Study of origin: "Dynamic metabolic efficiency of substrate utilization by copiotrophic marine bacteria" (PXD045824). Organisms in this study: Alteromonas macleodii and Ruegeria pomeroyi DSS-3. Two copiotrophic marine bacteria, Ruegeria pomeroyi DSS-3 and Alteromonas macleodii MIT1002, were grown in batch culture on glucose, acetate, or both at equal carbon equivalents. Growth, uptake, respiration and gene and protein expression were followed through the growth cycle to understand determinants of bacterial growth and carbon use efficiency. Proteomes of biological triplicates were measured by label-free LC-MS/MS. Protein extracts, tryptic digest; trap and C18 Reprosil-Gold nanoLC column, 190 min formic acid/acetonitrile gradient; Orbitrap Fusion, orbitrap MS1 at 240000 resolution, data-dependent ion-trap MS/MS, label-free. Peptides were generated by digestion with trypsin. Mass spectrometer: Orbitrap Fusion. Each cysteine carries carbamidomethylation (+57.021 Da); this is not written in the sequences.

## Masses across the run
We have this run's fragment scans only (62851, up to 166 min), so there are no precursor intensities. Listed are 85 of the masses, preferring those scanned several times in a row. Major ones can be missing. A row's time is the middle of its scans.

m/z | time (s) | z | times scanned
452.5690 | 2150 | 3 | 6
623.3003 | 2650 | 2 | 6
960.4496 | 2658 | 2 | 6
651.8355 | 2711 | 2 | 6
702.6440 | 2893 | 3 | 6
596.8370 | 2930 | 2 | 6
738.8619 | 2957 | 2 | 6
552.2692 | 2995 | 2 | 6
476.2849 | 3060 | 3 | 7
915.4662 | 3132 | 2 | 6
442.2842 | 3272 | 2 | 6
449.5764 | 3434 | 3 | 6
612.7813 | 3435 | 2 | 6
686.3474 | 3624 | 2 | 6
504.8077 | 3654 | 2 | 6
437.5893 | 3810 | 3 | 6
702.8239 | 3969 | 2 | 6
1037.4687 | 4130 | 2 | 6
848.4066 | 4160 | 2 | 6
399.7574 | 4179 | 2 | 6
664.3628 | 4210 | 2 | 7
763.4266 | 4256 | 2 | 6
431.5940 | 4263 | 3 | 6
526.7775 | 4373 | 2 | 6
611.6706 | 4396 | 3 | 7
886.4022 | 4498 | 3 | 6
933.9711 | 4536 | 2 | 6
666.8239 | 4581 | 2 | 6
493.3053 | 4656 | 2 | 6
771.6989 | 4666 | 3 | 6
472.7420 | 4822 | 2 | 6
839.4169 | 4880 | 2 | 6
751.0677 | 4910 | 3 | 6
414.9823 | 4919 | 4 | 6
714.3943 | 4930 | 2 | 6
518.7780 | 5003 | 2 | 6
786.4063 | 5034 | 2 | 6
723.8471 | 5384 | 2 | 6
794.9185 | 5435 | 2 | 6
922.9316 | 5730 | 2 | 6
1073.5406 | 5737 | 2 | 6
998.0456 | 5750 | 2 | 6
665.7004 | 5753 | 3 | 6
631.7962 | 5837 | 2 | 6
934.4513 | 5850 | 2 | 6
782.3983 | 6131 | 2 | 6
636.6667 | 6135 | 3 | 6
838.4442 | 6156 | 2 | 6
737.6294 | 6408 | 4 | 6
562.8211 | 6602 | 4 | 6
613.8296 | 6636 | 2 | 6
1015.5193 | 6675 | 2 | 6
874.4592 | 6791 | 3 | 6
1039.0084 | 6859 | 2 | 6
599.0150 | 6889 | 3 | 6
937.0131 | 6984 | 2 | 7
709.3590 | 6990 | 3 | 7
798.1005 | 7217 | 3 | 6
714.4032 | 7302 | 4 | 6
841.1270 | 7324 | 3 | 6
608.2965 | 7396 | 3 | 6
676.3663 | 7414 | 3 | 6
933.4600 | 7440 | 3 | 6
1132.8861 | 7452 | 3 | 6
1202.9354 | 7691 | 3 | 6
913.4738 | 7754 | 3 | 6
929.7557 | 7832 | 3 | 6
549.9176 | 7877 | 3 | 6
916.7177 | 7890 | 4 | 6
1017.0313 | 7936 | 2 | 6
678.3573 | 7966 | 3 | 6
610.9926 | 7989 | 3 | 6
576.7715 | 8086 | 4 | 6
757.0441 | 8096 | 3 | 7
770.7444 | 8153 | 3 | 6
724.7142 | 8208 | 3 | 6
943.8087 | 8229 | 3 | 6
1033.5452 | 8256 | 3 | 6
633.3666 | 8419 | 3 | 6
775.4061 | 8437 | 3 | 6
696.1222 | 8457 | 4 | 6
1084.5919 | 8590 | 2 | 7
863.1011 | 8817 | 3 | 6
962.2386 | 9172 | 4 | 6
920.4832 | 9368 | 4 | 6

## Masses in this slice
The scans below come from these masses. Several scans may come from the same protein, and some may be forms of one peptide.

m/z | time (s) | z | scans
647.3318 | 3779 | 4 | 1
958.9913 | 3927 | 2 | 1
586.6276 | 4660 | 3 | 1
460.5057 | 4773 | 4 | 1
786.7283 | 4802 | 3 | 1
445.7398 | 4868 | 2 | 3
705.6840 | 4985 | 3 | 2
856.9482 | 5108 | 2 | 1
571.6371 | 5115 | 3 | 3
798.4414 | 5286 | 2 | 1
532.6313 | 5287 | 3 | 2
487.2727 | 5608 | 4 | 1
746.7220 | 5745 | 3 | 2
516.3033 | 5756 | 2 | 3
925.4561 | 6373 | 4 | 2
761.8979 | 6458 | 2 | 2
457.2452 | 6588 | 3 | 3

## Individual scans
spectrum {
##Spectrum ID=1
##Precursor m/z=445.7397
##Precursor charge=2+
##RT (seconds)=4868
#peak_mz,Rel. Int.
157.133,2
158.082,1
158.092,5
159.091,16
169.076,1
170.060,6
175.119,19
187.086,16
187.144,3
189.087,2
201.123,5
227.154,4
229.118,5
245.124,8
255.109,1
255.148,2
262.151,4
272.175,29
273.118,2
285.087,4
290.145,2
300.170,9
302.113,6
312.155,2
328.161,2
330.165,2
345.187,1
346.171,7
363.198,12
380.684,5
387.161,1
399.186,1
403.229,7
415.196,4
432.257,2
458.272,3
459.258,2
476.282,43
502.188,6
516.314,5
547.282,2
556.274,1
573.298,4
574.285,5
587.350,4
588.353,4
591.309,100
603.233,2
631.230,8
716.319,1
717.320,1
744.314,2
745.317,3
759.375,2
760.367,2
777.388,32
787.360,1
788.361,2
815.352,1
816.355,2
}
Peak assignments:
- 175.12: y1 +R
- 262.15: y2 +S
- 363.20: y3 +T
- 476.28: y4 +L
- 591.31: y5 +D
- 777.39: y6 +W
- 300.17: b2 +LW
- 415.20: b3 +D
- 158.09: y1-NH3
- 245.12: y2-NH3
- 345.19: y3-H2O
- 346.17: y3-NH3
- 458.27: y4-H2O
- 459.26: y4-NH3
- 573.30: y5-H2O
- 574.29: y5-NH3
- 759.38: y6-H2O
- 760.37: y6-NH3
- 380.68: y6-NH3(2+)
- 272.18: a2
- 189.09: internal-TS
- 201.12: internal-DL-CO
- 229.12: internal-DL
- 302.11: internal-WD
- 312.16: internal-DLT-H2O
- 330.17: internal-DLT
- 159.09: imm(W)
Candidate sequences:
* LWDLTSR (confidence 99%)
Protein: Argininosuccinate synthase (argG, Q5LWG3)
Looks chimeric with: DRDDELAILDR (3+), giving y2 290.15, b3 387.16, y3 403.23, b4 502.19, y4 516.31, y5 587.35, b5 631.23, b6 744.31, b7 815.35

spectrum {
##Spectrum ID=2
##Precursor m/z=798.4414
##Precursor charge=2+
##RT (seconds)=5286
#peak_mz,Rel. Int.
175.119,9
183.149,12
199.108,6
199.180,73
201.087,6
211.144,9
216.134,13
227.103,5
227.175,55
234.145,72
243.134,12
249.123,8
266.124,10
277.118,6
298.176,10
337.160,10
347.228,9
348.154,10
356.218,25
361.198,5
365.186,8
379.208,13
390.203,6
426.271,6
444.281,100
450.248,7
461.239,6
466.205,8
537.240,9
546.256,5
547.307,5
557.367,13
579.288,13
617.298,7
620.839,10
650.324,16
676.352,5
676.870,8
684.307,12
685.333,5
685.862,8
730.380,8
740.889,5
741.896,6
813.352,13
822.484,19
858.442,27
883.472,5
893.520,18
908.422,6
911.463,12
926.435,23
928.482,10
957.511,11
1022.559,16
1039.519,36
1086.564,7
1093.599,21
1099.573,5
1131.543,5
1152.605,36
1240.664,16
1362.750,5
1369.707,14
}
Peak assignments:
- 234.15: y2 +SK
- 347.23: y3 +I
- 444.28: y4 +P
- 557.37: y5 +I
- 822.48: y7 +HQ
- 893.52: y8 +A
- 1022.56: y9 +E
- 1093.60: y10 +A
- 547.31: y10(2+)
- 1240.66: y11 +F
- 620.84: y11(2+)
- 1369.71: y12 +E
- 741.90: y13(2+) +L
- 227.18: b2 +LL
- 356.22: b3 +E
- 911.46: b8
- 1039.52: b9 +Q
- 1152.61: b10 +I
- 1362.75: b12 +PI
- 216.13: y2-H2O
- 426.27: y4-H2O
- 676.35: y12-H2O(2+)
- 199.18: a2
- 883.47: a8
- 183.15: internal-IP-CO
- 201.09: internal-AE
- 211.14: internal-IP
- 243.13: internal-LE
- 249.12: internal-EF-CO
- 266.12: internal-HQ
- 277.12: internal-EF
- 298.18: internal-PIS
- 337.16: internal-AHQ
- 348.15: internal-EFA
- 379.21: internal-HQI
- 390.20: internal-LEF
- 450.25: internal-AHQI
- 461.24: internal-LEFA
- 466.21: internal-EAHQ
Candidate sequences:
* LLEFAEAHQIPISK (confidence 99%)
Protein: Argininosuccinate synthase (argG, Q5LWG3)
Looks chimeric with: ADYSAEVGALAAAGGDR (2+), giving y1 175.12, y7 617.30, y8 730.38, y10 858.44, y11 957.51

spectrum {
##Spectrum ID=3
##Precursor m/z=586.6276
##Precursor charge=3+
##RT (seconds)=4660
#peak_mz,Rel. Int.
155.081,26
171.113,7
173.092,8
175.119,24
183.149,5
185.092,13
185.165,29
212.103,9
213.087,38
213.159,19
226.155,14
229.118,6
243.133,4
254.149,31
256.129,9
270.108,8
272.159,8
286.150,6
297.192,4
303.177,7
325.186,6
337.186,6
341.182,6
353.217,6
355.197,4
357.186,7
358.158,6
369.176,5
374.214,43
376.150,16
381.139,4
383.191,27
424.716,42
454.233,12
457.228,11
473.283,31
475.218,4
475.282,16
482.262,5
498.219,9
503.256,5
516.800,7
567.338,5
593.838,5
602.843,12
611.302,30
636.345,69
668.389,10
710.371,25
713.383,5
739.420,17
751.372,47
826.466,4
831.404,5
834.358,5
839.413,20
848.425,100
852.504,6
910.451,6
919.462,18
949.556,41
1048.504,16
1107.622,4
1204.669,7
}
Peak assignments:
- 175.12: y1 +R
- 303.18: y2 +Q
- 374.21: y3 +A
- 473.28: y4 +V
- 636.35: y5 +Y
- 751.37: y6 +D
- 848.43: y7 +P
- 424.72: y7(2+)
- 919.46: y8 +A
- 1048.50: y9 +E
- 213.16: b2 +VL
- 457.23: b4 +ED
- 611.30: b6 +PG
- 710.37: b7 +V
- 839.41: b8 +E
- 910.45: b9 +A
- 286.15: y2-NH3
- 357.19: y3-NH3
- 831.40: y7-NH3
- 185.17: a2
- 155.08: internal-PG
- 185.09: internal-DP-CO
- 213.09: internal-DP
- 229.12: internal-VE
- 243.13: internal-LE
- 254.15: internal-PGV
- 270.11: internal-DPG
- 358.16: internal-LED
- 369.18: internal-DPGV
- 376.15: internal-PDY
- 383.19: internal-PGVE
- 475.22: internal-PDYV
Candidate sequences:
* VLEDPGVEAPDYVAQR (confidence 99%)
Protein: Argininosuccinate synthase (argG, Q5LWG3)
Looks chimeric with: LGTAVNPGTPLATIHAAR (3+), giving b2 171.11, b3 272.16, y5 567.34, y7 739.42, y8 852.50, y9 949.56, y11 1107.62

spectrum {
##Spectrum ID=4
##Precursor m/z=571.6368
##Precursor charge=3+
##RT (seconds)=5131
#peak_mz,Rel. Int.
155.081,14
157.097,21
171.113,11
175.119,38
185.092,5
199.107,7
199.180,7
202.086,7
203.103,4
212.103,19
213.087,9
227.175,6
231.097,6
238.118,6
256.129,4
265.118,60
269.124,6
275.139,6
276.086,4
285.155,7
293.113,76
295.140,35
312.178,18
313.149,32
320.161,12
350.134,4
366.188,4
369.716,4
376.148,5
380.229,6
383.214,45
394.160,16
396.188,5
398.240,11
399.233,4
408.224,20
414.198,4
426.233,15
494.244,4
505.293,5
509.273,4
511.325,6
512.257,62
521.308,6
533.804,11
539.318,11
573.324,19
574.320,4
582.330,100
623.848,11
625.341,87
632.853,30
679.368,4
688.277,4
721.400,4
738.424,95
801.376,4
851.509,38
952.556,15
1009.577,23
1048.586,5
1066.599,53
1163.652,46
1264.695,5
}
Peak assignments:
- 175.12: y1 +R
- 312.18: y2 +H
- 383.21: y3 +A
- 512.26: y4 +E
- 625.34: y5 +L
- 738.42: y6 +L
- 369.72: y6(2+)
- 851.51: y7 +I
- 952.56: y8 +T
- 1009.58: y9 +G
- 505.29: y9(2+)
- 1066.60: y10 +G
- 533.80: y10(2+)
- 1163.65: y11 +P
- 582.33: y11(2+)
- 1264.70: y12 +T
- 632.85: y12(2+)
- 157.10: b2 +GV
- 320.16: b3 +Y
- 366.19: y3-NH3
- 494.24: y4-H2O
- 721.40: y6-NH3
- 1048.59: y10-H2O
- 573.32: y11-H2O(2+)
- 623.85: y12-H2O(2+)
- 155.08: internal-PG
- 171.11: internal-TP-CO
- 199.11: internal-TP
- 199.18: internal-IL-CO
- 203.10: internal-ET-CO
- 212.10: internal-PGG
- 213.09: internal-ET-H2O
- 227.18: internal-IL
- 231.10: internal-ET
- 238.12: internal-TPG-H2O
- 256.13: internal-TPG
- 265.12: internal-YE-CO
- 293.11: internal-YE
- 313.15: internal-TPGG
- 376.15: internal-YET-H2O
- 394.16: internal-YET
- 426.23: internal-PGGTI
- 539.32: internal-PGGTIL
Candidate sequences:
* GVYETPGGTILLEAHR (confidence 99%)
Protein: Argininosuccinate synthase (argG, Q5LWG3)

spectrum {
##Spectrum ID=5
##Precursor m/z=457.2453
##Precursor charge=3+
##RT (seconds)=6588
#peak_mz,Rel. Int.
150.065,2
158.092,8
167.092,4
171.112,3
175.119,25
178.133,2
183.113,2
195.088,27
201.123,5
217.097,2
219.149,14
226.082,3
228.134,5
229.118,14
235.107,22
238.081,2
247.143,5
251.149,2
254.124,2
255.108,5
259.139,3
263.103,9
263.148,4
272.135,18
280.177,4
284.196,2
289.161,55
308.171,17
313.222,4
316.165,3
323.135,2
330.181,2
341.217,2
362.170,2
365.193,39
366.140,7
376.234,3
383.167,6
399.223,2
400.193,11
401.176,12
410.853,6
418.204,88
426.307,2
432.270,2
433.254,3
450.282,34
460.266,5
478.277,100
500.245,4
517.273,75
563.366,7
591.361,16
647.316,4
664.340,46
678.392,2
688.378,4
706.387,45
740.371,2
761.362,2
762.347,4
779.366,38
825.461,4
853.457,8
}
Peak assignments:
- 175.12: y1 +R
- 289.16: y2 +N
- 418.20: y3 +E
- 517.27: y4 +V
- 259.14: y4(2+)
- 664.34: y5 +F
- 779.37: y6 +D
- 195.09: b2 +HG
- 308.17: b3 +I
- 365.19: b4 +G
- 478.28: b5 +L
- 591.36: b6 +L
- 706.39: b7 +D
- 853.46: b8 +F
- 158.09: y1-NH3
- 272.14: y2-NH3
- 400.19: y3-H2O
- 401.18: y3-NH3
- 500.25: y4-NH3
- 647.32: y5-NH3
- 761.36: y6-H2O
- 762.35: y6-NH3
- 460.27: b5-H2O
- 688.38: b7-H2O
- 167.09: a2
- 280.18: a3
- 450.28: a5
- 563.37: a6
- 678.39: a7
- 825.46: a8
- 171.11: internal-GI
- 201.12: internal-LD-CO
- 219.15: internal-FV-CO
- 228.13: internal-GIG
- 229.12: internal-LD
- 235.11: internal-DF-CO
- 247.14: internal-FV
- 263.10: internal-DF
- 284.20: internal-IGL
- 341.22: internal-GIGL
- 362.17: internal-DFV
- 399.22: internal-GLLD
Candidate sequences:
* HGIGLLDFVENR (confidence 99%)
Protein: Argininosuccinate synthase (argG, Q5LWG3)

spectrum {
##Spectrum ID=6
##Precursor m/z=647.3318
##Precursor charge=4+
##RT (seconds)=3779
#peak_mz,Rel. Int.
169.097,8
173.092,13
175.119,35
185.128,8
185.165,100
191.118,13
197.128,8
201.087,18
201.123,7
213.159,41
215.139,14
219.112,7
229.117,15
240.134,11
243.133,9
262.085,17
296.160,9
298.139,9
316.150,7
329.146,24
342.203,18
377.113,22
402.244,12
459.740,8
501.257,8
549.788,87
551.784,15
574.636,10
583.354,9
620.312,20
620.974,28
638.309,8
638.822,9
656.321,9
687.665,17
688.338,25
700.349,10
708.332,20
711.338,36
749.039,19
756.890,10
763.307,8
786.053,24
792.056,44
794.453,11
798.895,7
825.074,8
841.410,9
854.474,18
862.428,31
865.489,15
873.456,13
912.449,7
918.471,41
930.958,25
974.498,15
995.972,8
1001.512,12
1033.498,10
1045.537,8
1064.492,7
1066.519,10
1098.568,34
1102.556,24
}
Peak assignments:
- 175.12: y1 +R
- 402.24: y3 +QV
- 688.34: y6 +GND
- 873.46: y8 +GK
- 974.50: y9 +T
- 1045.54: y10 +A
- 1102.56: y11 +G
- 551.78: y11(2+)
- 620.31: y12(2+) +H
- 862.43: y18(2+)
- 930.96: y19(2+) +H
- 620.97: y19(3+)
- 687.67: y21(3+) +AE
- 1066.52: y22(2+) +A
- 711.34: y22(3+)
- 749.04: y23(3+) +I
- 792.06: y24(3+) +E
- 825.07: y25(3+) +V
- 213.16: b2 +LV
- 342.20: b3 +E
- 638.82: b13(2+)
- 185.17: a2
- 173.09: internal-AT
- 185.13: internal-IA
- 201.09: internal-AE
- 201.12: internal-VE-CO
- 215.14: internal-EI-CO
- 229.12: internal-VE
- 243.13: internal-EI
Candidate sequences:
* LVEIAAEHGADAVAHGATGKGNDQVR (confidence 99%)
Protein: Argininosuccinate synthase (argG, Q5LWG3)

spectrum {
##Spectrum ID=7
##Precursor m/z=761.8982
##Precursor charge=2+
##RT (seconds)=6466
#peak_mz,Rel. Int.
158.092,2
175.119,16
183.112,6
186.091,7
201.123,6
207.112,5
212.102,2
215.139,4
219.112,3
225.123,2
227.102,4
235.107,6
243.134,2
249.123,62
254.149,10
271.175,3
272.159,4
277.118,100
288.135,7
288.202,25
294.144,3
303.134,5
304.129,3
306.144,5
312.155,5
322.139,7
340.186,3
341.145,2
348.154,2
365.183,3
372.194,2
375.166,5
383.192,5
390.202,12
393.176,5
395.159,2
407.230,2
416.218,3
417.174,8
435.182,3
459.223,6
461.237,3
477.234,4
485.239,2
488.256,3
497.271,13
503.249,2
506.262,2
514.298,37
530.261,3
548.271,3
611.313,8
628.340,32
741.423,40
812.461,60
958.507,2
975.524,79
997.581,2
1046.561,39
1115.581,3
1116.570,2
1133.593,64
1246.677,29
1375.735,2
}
Peak assignments:
- 175.12: y1 +R
- 288.20: y2 +I
- 514.30: y4 +PE
- 628.34: y5 +N
- 741.42: y6 +L
- 812.46: y7 +A
- 975.52: y8 +Y
- 1046.56: y9 +A
- 1133.59: y10 +S
- 1246.68: y11 +L
- 277.12: b2 +FE
- 390.20: b3 +L
- 477.23: b4 +S
- 548.27: b5 +A
- 158.09: y1-NH3
- 271.18: y2-NH3
- 497.27: y4-NH3
- 611.31: y5-NH3
- 1115.58: y10-H2O
- 1116.57: y10-NH3
- 372.19: b3-H2O
- 459.22: b4-H2O
- 530.26: b5-H2O
- 249.12: a2
- 183.11: internal-LS-H2O
- 201.12: internal-LS
- 207.11: internal-AY-CO
- 212.10: internal-NP
- 215.14: internal-EL-CO
- 225.12: internal-EL-H2O
- 227.10: internal-PE
- 235.11: internal-AY
- 243.13: internal-EL
- 254.15: internal-LSA-H2O
- 272.16: internal-LSA
- 304.13: internal-SAY-H2O
- 306.14: internal-AYA
- 322.14: internal-SAY
- 340.19: internal-PEI
- 341.15: internal-NPE
- 393.18: internal-SAYA
Candidate sequences:
* FELSAYALNPEIR (confidence 99%)
Protein: Argininosuccinate synthase (argG, Q5LWG3)

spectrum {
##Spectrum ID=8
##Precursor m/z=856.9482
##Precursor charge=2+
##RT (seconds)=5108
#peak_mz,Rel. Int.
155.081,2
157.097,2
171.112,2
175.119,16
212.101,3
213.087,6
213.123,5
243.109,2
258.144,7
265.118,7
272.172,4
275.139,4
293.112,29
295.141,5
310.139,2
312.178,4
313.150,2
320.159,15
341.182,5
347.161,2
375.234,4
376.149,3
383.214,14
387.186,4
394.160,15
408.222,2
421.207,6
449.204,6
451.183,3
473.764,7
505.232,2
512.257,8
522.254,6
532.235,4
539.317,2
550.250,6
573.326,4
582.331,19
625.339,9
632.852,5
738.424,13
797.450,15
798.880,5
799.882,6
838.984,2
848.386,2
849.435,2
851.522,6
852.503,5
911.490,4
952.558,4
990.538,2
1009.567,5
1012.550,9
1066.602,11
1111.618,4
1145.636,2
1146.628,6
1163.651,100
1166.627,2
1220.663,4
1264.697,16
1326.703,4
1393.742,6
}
Same neutral mass as scan 4, at another charge and at about the same time. The peaks in common include that scan's y6, y8, y9, y10, y11, y11(2+), y12 and y12(2+).
Peak assignments:
- 175.12: y1 +R
- 312.18: y2 +H
- 383.21: y3 +A
- 512.26: y4 +E
- 625.34: y5 +L
- 738.42: y6 +L
- 952.56: y8 +TI
- 1009.57: y9 +G
- 1066.60: y10 +G
- 1163.65: y11 +P
- 582.33: y11(2+)
- 1264.70: y12 +T
- 632.85: y12(2+)
- 1393.74: y13 +E
- 157.10: b2 +GV
- 320.16: b3 +Y
- 449.20: b4 +E
- 550.25: b5 +T
- 1145.64: y11-H2O
- 1146.63: y11-NH3
- 573.33: y11-H2O(2+)
- 532.24: b5-H2O
- 421.21: a4
- 522.25: a5
- 155.08: internal-PG
- 212.10: internal-PGG
- 265.12: internal-YE-CO
- 293.11: internal-YE
- 313.15: internal-TPGG
- 376.15: internal-YET-H2O
- 394.16: internal-YET
- 539.32: internal-PGGTIL
Candidate sequences:
* GVYETPGGTILLEAHR (confidence 99%)
Protein: Argininosuccinate synthase (argG, Q5LWG3)

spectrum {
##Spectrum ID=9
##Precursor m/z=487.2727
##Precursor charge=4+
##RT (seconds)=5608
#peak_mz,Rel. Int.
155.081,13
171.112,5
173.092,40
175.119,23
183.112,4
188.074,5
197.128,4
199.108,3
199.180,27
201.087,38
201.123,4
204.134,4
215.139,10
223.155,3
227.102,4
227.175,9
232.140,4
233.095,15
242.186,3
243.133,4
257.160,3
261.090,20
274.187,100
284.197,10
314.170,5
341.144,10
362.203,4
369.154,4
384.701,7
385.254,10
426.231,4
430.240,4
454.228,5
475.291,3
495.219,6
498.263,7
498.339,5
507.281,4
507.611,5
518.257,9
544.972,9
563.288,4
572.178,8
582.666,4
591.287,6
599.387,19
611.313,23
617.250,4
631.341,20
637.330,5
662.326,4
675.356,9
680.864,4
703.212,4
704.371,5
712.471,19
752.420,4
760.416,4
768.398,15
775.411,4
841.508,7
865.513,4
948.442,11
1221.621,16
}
Peak assignments:
- 175.12: y1 +R
- 274.19: y2 +V
- 518.26: y4 +ED
- 631.34: y5 +I
- 768.40: y6 +H
- 384.70: y6(2+)
- 498.26: y8(2+) +NI
- 1221.62: y10 +PE
- 611.31: y10(2+)
- 675.36: y11(2+) +K
- 760.42: y13(2+) +GI
- 507.28: y13(3+)
- 544.97: y14(3+) +L
- 582.67: y15(3+) +L
- 201.09: b2 +AE
- 314.17: b3 +L
- 257.16: y2-NH3
- 173.09: a2
- 171.11: internal-LG
- 199.11: internal-PE-CO
- 199.18: internal-LL-CO
- 215.14: internal-EL-CO
- 227.10: internal-PE
- 227.18: internal-LL
- 242.19: internal-IK
- 243.13: internal-EL
- 284.20: internal-LLG
- 341.14: internal-PEN
- 454.23: internal-PENI
- 495.22: internal-HIED
- 591.29: internal-PENIH
- 704.37: internal-PENIHI
- 507.61: y13(3+) iso1
Candidate sequences:
* AELLGIKPENIHIEDVR (confidence 99%)
Protein: Argininosuccinate synthase (argG, Q5LWG3)

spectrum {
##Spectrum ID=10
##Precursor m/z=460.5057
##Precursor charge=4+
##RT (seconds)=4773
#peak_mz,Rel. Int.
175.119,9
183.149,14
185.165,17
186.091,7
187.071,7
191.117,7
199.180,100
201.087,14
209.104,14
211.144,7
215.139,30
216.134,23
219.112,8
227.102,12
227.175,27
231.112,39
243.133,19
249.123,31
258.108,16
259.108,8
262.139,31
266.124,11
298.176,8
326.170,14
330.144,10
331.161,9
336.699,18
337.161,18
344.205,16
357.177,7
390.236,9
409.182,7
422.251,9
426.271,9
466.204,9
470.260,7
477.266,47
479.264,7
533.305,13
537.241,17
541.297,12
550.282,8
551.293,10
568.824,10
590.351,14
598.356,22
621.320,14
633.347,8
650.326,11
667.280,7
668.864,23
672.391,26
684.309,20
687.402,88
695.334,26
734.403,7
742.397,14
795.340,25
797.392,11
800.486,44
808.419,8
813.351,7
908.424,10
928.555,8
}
Compared with scan 2, this peptide measures about 243.13 Da heavier. Recurring here: scan 2's b2. Shifted by that mass, divided by the ion's charge: that scan's y2 to 477.27 (y4 here), y3 to 590.35 (y5 here), y4 to 687.40 (y6 here), y5 to 800.49 (y7 here), y10(2+) to 668.86 (y12(2+) here).
Peak assignments:
- 262.14: y2 +DK
- 390.24: y3 +K
- 477.27: y4 +S
- 590.35: y5 +I
- 687.40: y6 +P
- 344.21: y6(2+)
- 800.49: y7 +I
- 533.31: y9(2+) +HQ
- 568.82: y10(2+) +A
- 633.35: y11(2+) +E
- 668.86: y12(2+) +A
- 742.40: y13(2+) +F
- 227.18: b2 +LL
- 199.18: a2
- 183.15: internal-IP-CO
- 191.12: internal-FA-CO
- 201.09: internal-AE
- 209.10: internal-AH
- 211.14: internal-IP
- 215.14: internal-LE-CO
- 216.13: internal-SK
- 219.11: internal-FA
- 243.13: internal-LE
- 266.12: internal-HQ
- 298.18: internal-PIS
- 331.16: internal-SKD
- 337.16: internal-AHQ
- 409.18: internal-AEAH
- 426.27: internal-PISK
- 466.20: internal-EAHQ
- 541.30: internal-PISKD
Candidate sequences:
* LLEFAEAHQIPISKDK (confidence 99%)
Protein: Argininosuccinate synthase (argG, Q5LWG3)

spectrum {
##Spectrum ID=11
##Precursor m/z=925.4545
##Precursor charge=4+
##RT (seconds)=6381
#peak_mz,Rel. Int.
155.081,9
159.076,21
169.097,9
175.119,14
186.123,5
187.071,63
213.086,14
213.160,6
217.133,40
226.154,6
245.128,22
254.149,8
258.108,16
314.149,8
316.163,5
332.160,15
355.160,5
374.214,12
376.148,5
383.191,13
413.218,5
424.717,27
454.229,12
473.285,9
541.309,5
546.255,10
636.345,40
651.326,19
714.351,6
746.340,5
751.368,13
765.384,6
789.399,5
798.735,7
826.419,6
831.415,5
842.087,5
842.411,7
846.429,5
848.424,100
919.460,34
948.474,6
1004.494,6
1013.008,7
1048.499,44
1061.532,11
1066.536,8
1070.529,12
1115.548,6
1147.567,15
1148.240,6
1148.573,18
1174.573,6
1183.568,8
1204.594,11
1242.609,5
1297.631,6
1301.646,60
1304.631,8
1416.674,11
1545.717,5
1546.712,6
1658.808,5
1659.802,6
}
Peak assignments:
- 175.12: y1 +R
- 374.21: y3 +AQ
- 473.29: y4 +V
- 636.35: y5 +Y
- 751.37: y6 +D
- 848.42: y7 +P
- 424.72: y7(2+)
- 919.46: y8 +A
- 1048.50: y9 +E
- 1147.57: y10 +V
- 1204.59: y11 +G
- 1301.65: y12 +P
- 651.33: y12(2+)
- 1416.67: y13 +D
- 1545.72: y14 +E
- 1658.81: y15 +L
- 1242.61: y23(2+)
- 187.07: b2 +GE
- 258.11: b3 +A
- 355.16: b4 +P
- 159.08: a2
- 155.08: internal-PG
- 169.10: internal-AP
- 186.12: internal-GK
- 213.09: internal-DP
- 213.16: internal-VL
- 217.13: internal-PF-CO
- 245.13: internal-PF
- 254.15: internal-PGV
- 314.15: internal-PFS-H2O
- 316.16: internal-APF
- 332.16: internal-PFS
- 376.15: internal-PDY
- 383.19: internal-PGVE
- 454.23: internal-PGVEA
- 546.26: internal-PFSVD
- 1148.57: y10 iso1
- 1546.71: y14 iso1
- 1659.80: y15 iso1
Candidate sequences:
* GEAPFSVDANLLHTSSEGKVLEDPGVEAPDYVAQR at M+1 (confidence 95%)
* GEAPFSVDAN[+0.9840]LLHTSSEGKVLEDPGVEAPDYVAQR (confidence 5%)
Protein: Argininosuccinate synthase (argG, Q5LWG3)

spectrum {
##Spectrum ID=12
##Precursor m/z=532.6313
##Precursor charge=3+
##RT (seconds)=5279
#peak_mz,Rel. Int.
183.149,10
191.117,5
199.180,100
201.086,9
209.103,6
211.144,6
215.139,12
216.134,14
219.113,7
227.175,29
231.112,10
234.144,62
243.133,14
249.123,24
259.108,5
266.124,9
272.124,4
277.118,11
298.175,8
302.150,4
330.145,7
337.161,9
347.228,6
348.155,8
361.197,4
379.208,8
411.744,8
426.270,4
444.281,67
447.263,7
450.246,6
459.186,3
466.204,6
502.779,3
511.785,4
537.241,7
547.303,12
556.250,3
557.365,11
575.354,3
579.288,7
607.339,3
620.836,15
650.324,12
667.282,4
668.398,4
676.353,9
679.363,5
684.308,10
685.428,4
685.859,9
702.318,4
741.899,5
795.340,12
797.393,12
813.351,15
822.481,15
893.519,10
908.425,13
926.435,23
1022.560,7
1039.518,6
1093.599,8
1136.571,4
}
Same neutral mass as scan 2, at another charge and at about the same time. Recurring here: scan 2's y5, y7, y8, y9, y10, y10(2+), y11(2+) and y13(2+).
Peak assignments:
- 234.14: y2 +SK
- 347.23: y3 +I
- 444.28: y4 +P
- 557.37: y5 +I
- 685.43: y6 +Q
- 822.48: y7 +H
- 411.74: y7(2+)
- 893.52: y8 +A
- 447.26: y8(2+)
- 1022.56: y9 +E
- 511.79: y9(2+)
- 1093.60: y10 +A
- 547.30: y10(2+)
- 620.84: y11(2+) +F
- 741.90: y13(2+) +LE
- 227.18: b2 +LL
- 1039.52: b9
- 216.13: y2-H2O
- 426.27: y4-H2O
- 668.40: y6-NH3
- 502.78: y9-H2O(2+)
- 676.35: y12-H2O(2+)
- 199.18: a2
- 183.15: internal-IP-CO
- 191.12: internal-FA-CO
- 201.09: internal-AE
- 209.10: internal-AH
- 211.14: internal-IP
- 215.14: internal-LE-CO
- 219.11: internal-FA
- 243.13: internal-LE
- 249.12: internal-EF-CO
- 259.11: internal-EF-H2O
- 266.12: internal-HQ
- 272.12: internal-AEA
- 277.12: internal-EF
- 298.18: internal-PIS
- 330.15: internal-EFA-H2O
- 337.16: internal-AHQ
- 348.16: internal-EFA
- 379.21: internal-HQI
- 450.25: internal-AHQI
- 466.20: internal-EAHQ
Candidate sequences:
* LLEFAEAHQIPISK (confidence 99%)
Protein: Argininosuccinate synthase (argG, Q5LWG3)

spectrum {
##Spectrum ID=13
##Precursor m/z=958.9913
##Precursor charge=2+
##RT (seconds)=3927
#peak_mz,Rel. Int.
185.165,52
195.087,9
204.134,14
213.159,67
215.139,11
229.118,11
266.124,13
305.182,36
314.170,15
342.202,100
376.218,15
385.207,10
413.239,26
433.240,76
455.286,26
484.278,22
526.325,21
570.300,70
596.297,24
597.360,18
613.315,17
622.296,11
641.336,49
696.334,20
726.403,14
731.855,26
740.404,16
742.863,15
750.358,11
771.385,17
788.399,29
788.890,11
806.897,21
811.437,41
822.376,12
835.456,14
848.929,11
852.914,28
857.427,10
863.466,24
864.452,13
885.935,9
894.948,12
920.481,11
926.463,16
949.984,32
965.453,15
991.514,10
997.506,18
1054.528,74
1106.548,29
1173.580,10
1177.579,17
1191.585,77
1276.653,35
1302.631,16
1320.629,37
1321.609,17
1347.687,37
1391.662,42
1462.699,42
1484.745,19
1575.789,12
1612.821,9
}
Compared with scan 6, this peptide measures about 669.33 Da lighter. Recurring here: scan 6's b2 and b3. Moved by the same mass, divided by the ion's charge: that scan's y19(2+) to 596.30 (y13(2+) here), y22(2+) to 731.86 (y16(2+) here).
Peak assignments:
- 204.13: y2 +GK
- 305.18: y3 +T
- 376.22: y4 +A
- 433.24: y5 +G
- 570.30: y6 +H
- 641.34: y7 +A
- 740.40: y8 +V
- 811.44: y9 +A
- 926.46: y10 +D
- 997.51: y11 +A
- 1054.53: y12 +G
- 1191.59: y13 +H
- 596.30: y13(2+)
- 1320.63: y14 +E
- 1391.66: y15 +A
- 696.33: y15(2+)
- 1462.70: y16 +A
- 731.86: y16(2+)
- 1575.79: y17 +I
- 788.40: y17(2+)
- 852.91: y18(2+) +E
- 213.16: b2 +LV
- 342.20: b3 +E
- 455.29: b4 +I
- 526.33: b5 +A
- 597.36: b6 +A
- 726.40: b7 +E
- 863.47: b8 +H
- 920.48: b9 +G
- 991.51: b10 +A
- 1106.55: b11 +D
- 1177.58: b12 +A
- 1276.65: b13 +V
- 1347.69: b14 +A
- 1484.75: b15 +H
- 771.39: b16(2+) +G
- 1612.82: b17 +A
- 806.90: b17(2+)
- 857.43: b18(2+) +T
- 885.94: b19(2+) +G
- 1173.58: y13-H2O
- 185.17: a2
- 949.98: prec-H2O(2+)
- 195.09: internal-HG
- 229.12: internal-VE
- 266.12: internal-HGA
- 314.17: internal-EIA
- 385.21: internal-EIAA
- 413.24: internal-VEIA
Candidate sequences:
* LVEIAAEHGADAVAHGATGK (confidence 99%)
Protein: Argininosuccinate synthase (argG, Q5LWG3)

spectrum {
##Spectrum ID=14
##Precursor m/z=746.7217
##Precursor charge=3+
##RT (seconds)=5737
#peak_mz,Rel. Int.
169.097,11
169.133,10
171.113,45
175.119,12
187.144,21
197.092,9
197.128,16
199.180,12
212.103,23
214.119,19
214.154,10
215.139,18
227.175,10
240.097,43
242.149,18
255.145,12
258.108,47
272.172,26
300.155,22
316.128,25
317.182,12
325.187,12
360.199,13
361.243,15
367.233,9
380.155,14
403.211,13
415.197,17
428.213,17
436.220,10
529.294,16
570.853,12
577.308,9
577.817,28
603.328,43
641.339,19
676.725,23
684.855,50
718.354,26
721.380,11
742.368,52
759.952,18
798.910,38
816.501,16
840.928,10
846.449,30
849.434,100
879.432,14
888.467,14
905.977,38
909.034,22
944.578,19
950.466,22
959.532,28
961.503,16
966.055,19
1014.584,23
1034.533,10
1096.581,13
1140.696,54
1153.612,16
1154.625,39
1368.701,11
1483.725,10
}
Peak assignments:
- 175.12: y1 +R
- 272.17: y2 +P
- 403.21: y3 +M
- 603.33: y5 +SI
- 718.35: y6 +D
- 846.45: y7 +K
- 959.53: y8 +L
- 1096.58: y9 +H
- 1153.61: y10 +G
- 577.31: y10(2+)
- 641.34: y12(2+) +GA
- 1368.70: y13 +S
- 684.86: y13(2+)
- 1483.73: y14 +D
- 742.37: y14(2+)
- 798.91: y15(2+) +L
- 849.43: y16(2+) +T
- 905.98: y17(2+) +I
- 1034.53: y19(2+) +EQ
- 171.11: b2 +GI
- 300.16: b3 +E
- 428.21: b4 +Q
- 255.15: y2-NH3
- 840.93: y16-NH3(2+)
- 187.14: internal-IT-CO
- 197.13: internal-IT-H2O
- 214.15: internal-QI-CO
- 215.14: internal-IT
- 240.10: internal-EQ-H2O
- 242.15: internal-QI
- 258.11: internal-EQ
Candidate sequences:
* GIEQITLDSGAGHLKDSIMPR (confidence 99%)
Protein: Argininosuccinate synthase (argG, Q5LWG3)

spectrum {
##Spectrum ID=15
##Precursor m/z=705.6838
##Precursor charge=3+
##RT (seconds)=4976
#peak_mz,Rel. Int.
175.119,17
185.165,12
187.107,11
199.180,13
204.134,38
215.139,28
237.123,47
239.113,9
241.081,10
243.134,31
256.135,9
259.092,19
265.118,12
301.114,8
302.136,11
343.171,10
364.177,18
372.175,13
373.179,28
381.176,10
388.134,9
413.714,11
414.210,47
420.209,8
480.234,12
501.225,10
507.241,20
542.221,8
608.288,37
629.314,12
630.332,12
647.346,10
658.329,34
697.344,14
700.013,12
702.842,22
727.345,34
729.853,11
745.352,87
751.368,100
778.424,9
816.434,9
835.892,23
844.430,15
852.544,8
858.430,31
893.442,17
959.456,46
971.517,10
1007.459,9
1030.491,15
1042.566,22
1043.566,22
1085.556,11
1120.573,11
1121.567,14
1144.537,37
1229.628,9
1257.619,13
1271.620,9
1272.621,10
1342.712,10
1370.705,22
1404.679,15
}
Peak assignments:
- 204.13: y2 +GK
- 420.21: y4 +SE
- 507.24: y5 +S
- 608.29: y6 +T
- 858.43: y8 +LH
- 971.52: y9 +L
- 1085.56: y10 +N
- 1271.62: y12 +DA
- 343.17: b3 +RGE
- 414.21: b4 +A
- 256.14: b5(2+) +P
- 658.33: b6 +F
- 844.43: b8 +SV
- 959.46: b9 +D
- 480.23: b9(2+)
- 1030.49: b10 +A
- 1144.54: b11 +N
- 1257.62: b12 +L
- 629.31: b12(2+)
- 1370.71: b13 +L
- 187.11: y2-NH3
- 727.35: b7-H2O
- 364.18: b7-H2O(2+)
- 413.71: b8-H2O(2+)
- 630.33: a6
- 816.43: a8
- 1229.63: a12
- 1342.71: a13
- 700.01: prec-NH3(3+)
- 239.11: internal-HT
- 301.11: internal-DAN
- 302.14: internal-SVD
- 1272.62: y12 iso1
Candidate sequences:
* RGEAPFSVDANLLHTSSEGK (confidence 99%)
Protein: Argininosuccinate synthase (argG, Q5LWG3)

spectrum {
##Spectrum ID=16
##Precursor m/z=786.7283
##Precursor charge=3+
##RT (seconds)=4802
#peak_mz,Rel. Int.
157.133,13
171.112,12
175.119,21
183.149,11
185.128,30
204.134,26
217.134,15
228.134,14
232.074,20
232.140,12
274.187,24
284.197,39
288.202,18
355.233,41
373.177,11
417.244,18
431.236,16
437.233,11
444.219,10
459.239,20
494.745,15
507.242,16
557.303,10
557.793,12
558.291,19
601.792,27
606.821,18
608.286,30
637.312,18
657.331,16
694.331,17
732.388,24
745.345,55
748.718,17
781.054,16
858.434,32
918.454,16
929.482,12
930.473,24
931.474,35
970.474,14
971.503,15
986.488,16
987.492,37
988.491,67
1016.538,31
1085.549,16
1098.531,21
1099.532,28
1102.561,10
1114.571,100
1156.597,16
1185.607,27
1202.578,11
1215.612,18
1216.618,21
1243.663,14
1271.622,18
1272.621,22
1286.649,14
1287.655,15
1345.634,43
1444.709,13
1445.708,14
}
Against scan 15, the neutral mass is about 243.13 Da heavier. Shared peaks include scan 15's y2, y5, y6, y8, y10 and y12. Moved by the same mass, divided by the ion's charge: scan 15's b4 to 657.33 (b6 here), b9 to 1202.58 (b11 here), b9(2+) to 601.79 (b11(2+) here).
Peak assignments:
- 204.13: y2 +GK
- 507.24: y5 +SSE
- 608.29: y6 +T
- 745.35: y7 +H
- 373.18: y7(2+)
- 858.43: y8 +L
- 1085.55: y10 +NL
- 1156.60: y11 +A
- 1271.62: y12 +D
- 657.33: b6
- 988.49: b9 +PFS
- 494.75: b9(2+)
- 1202.58: b11 +VD
- 601.79: b11(2+)
- 637.31: b12(2+) +A
- 694.33: b13(2+) +N
- 970.47: b9-H2O
- 781.05: prec-NH3(3+)
- 1272.62: y12 iso1
Candidate sequences:
* DKRGEAPFSVDANLLHTSSEGK (confidence 99%)
Protein: Argininosuccinate synthase (argG, Q5LWG3)
Looks chimeric with: KVCAPVADISDELR (2+), giving y1 175.12, y2 288.20, y3 417.24, b4 459.24, y6 732.39, y8 918.45, y10 1114.57, y11 1185.61, y12 1345.63, y13 1444.71

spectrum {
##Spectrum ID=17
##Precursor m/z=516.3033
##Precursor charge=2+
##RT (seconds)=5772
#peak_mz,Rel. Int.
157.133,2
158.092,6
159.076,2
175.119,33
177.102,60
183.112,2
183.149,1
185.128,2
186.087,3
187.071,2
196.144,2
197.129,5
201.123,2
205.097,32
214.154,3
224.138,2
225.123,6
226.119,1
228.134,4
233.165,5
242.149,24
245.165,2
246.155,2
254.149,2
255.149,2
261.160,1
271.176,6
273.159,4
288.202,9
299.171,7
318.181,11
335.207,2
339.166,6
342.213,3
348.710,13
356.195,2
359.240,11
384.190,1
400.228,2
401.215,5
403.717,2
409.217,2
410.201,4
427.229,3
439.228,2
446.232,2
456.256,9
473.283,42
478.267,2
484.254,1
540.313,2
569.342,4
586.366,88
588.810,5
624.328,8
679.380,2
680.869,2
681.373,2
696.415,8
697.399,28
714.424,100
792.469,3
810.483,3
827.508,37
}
Peak assignments:
- 175.12: y1 +R
- 288.20: y2 +L
- 359.24: y3 +A
- 473.28: y4 +N
- 586.37: y5 +L
- 714.42: y6 +Q
- 827.51: y7 +I
- 205.10: b2 +GF
- 318.18: b3 +I
- 158.09: y1-NH3
- 271.18: y2-NH3
- 342.21: y3-NH3
- 456.26: y4-NH3
- 569.34: y5-NH3
- 697.40: y6-NH3
- 810.48: y7-NH3
- 177.10: a2
- 157.13: internal-AL-CO
- 185.13: internal-AL
- 186.09: internal-NA
- 214.15: internal-IQ-CO
- 228.13: internal-LN
- 233.17: internal-FI-CO
- 242.15: internal-IQ
- 261.16: internal-FI
- 299.17: internal-LNA
- 356.20: internal-QLN
- 427.23: internal-QLNA
Candidate sequences:
* GFIQLNALR (confidence 99%)
Protein: Argininosuccinate synthase (argG, Q5LWG3)

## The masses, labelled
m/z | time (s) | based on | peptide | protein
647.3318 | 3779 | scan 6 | LVEIAAEHGADAVAHGATGKGNDQVR | argG
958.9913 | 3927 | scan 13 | LVEIAAEHGADAVAHGATGK | argG
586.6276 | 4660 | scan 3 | VLEDPGVEAPDYVAQR | argG
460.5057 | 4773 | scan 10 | LLEFAEAHQIPISKDK | argG
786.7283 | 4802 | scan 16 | DKRGEAPFSVDANLLHTSSEGK | argG
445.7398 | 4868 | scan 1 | LWDLTSR | argG
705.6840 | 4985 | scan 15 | RGEAPFSVDANLLHTSSEGK | argG
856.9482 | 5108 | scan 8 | GVYETPGGTILLEAHR | argG
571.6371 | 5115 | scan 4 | GVYETPGGTILLEAHR | argG
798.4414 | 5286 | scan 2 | LLEFAEAHQIPISK | argG
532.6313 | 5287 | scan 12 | LLEFAEAHQIPISK | argG
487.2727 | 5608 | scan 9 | AELLGIKPENIHIEDVR | argG
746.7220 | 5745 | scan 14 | GIEQITLDSGAGHLKDSIMPR | argG
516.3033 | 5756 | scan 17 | GFIQLNALR | argG
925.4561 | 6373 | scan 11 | GEAPFSVDANLLHTSSEGKVLEDPGVEAPDYVAQR at M+1 | argG
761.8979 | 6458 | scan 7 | FELSAYALNPEIR | argG
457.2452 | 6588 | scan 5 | HGIGLLDFVENR | argG

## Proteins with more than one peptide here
- Scans 1, 2, 3, 4, 5, 6, 7, 8, 9, 10, 11, 12, 13, 14, 15, 16 and 17: 15 peptides of Argininosuccinate synthase (argG, Q5LWG3). These scans cover residues 52-68, 105-143, 150-156, 159-210, 257-268, 276-312 and 387-395 of its 409 residues.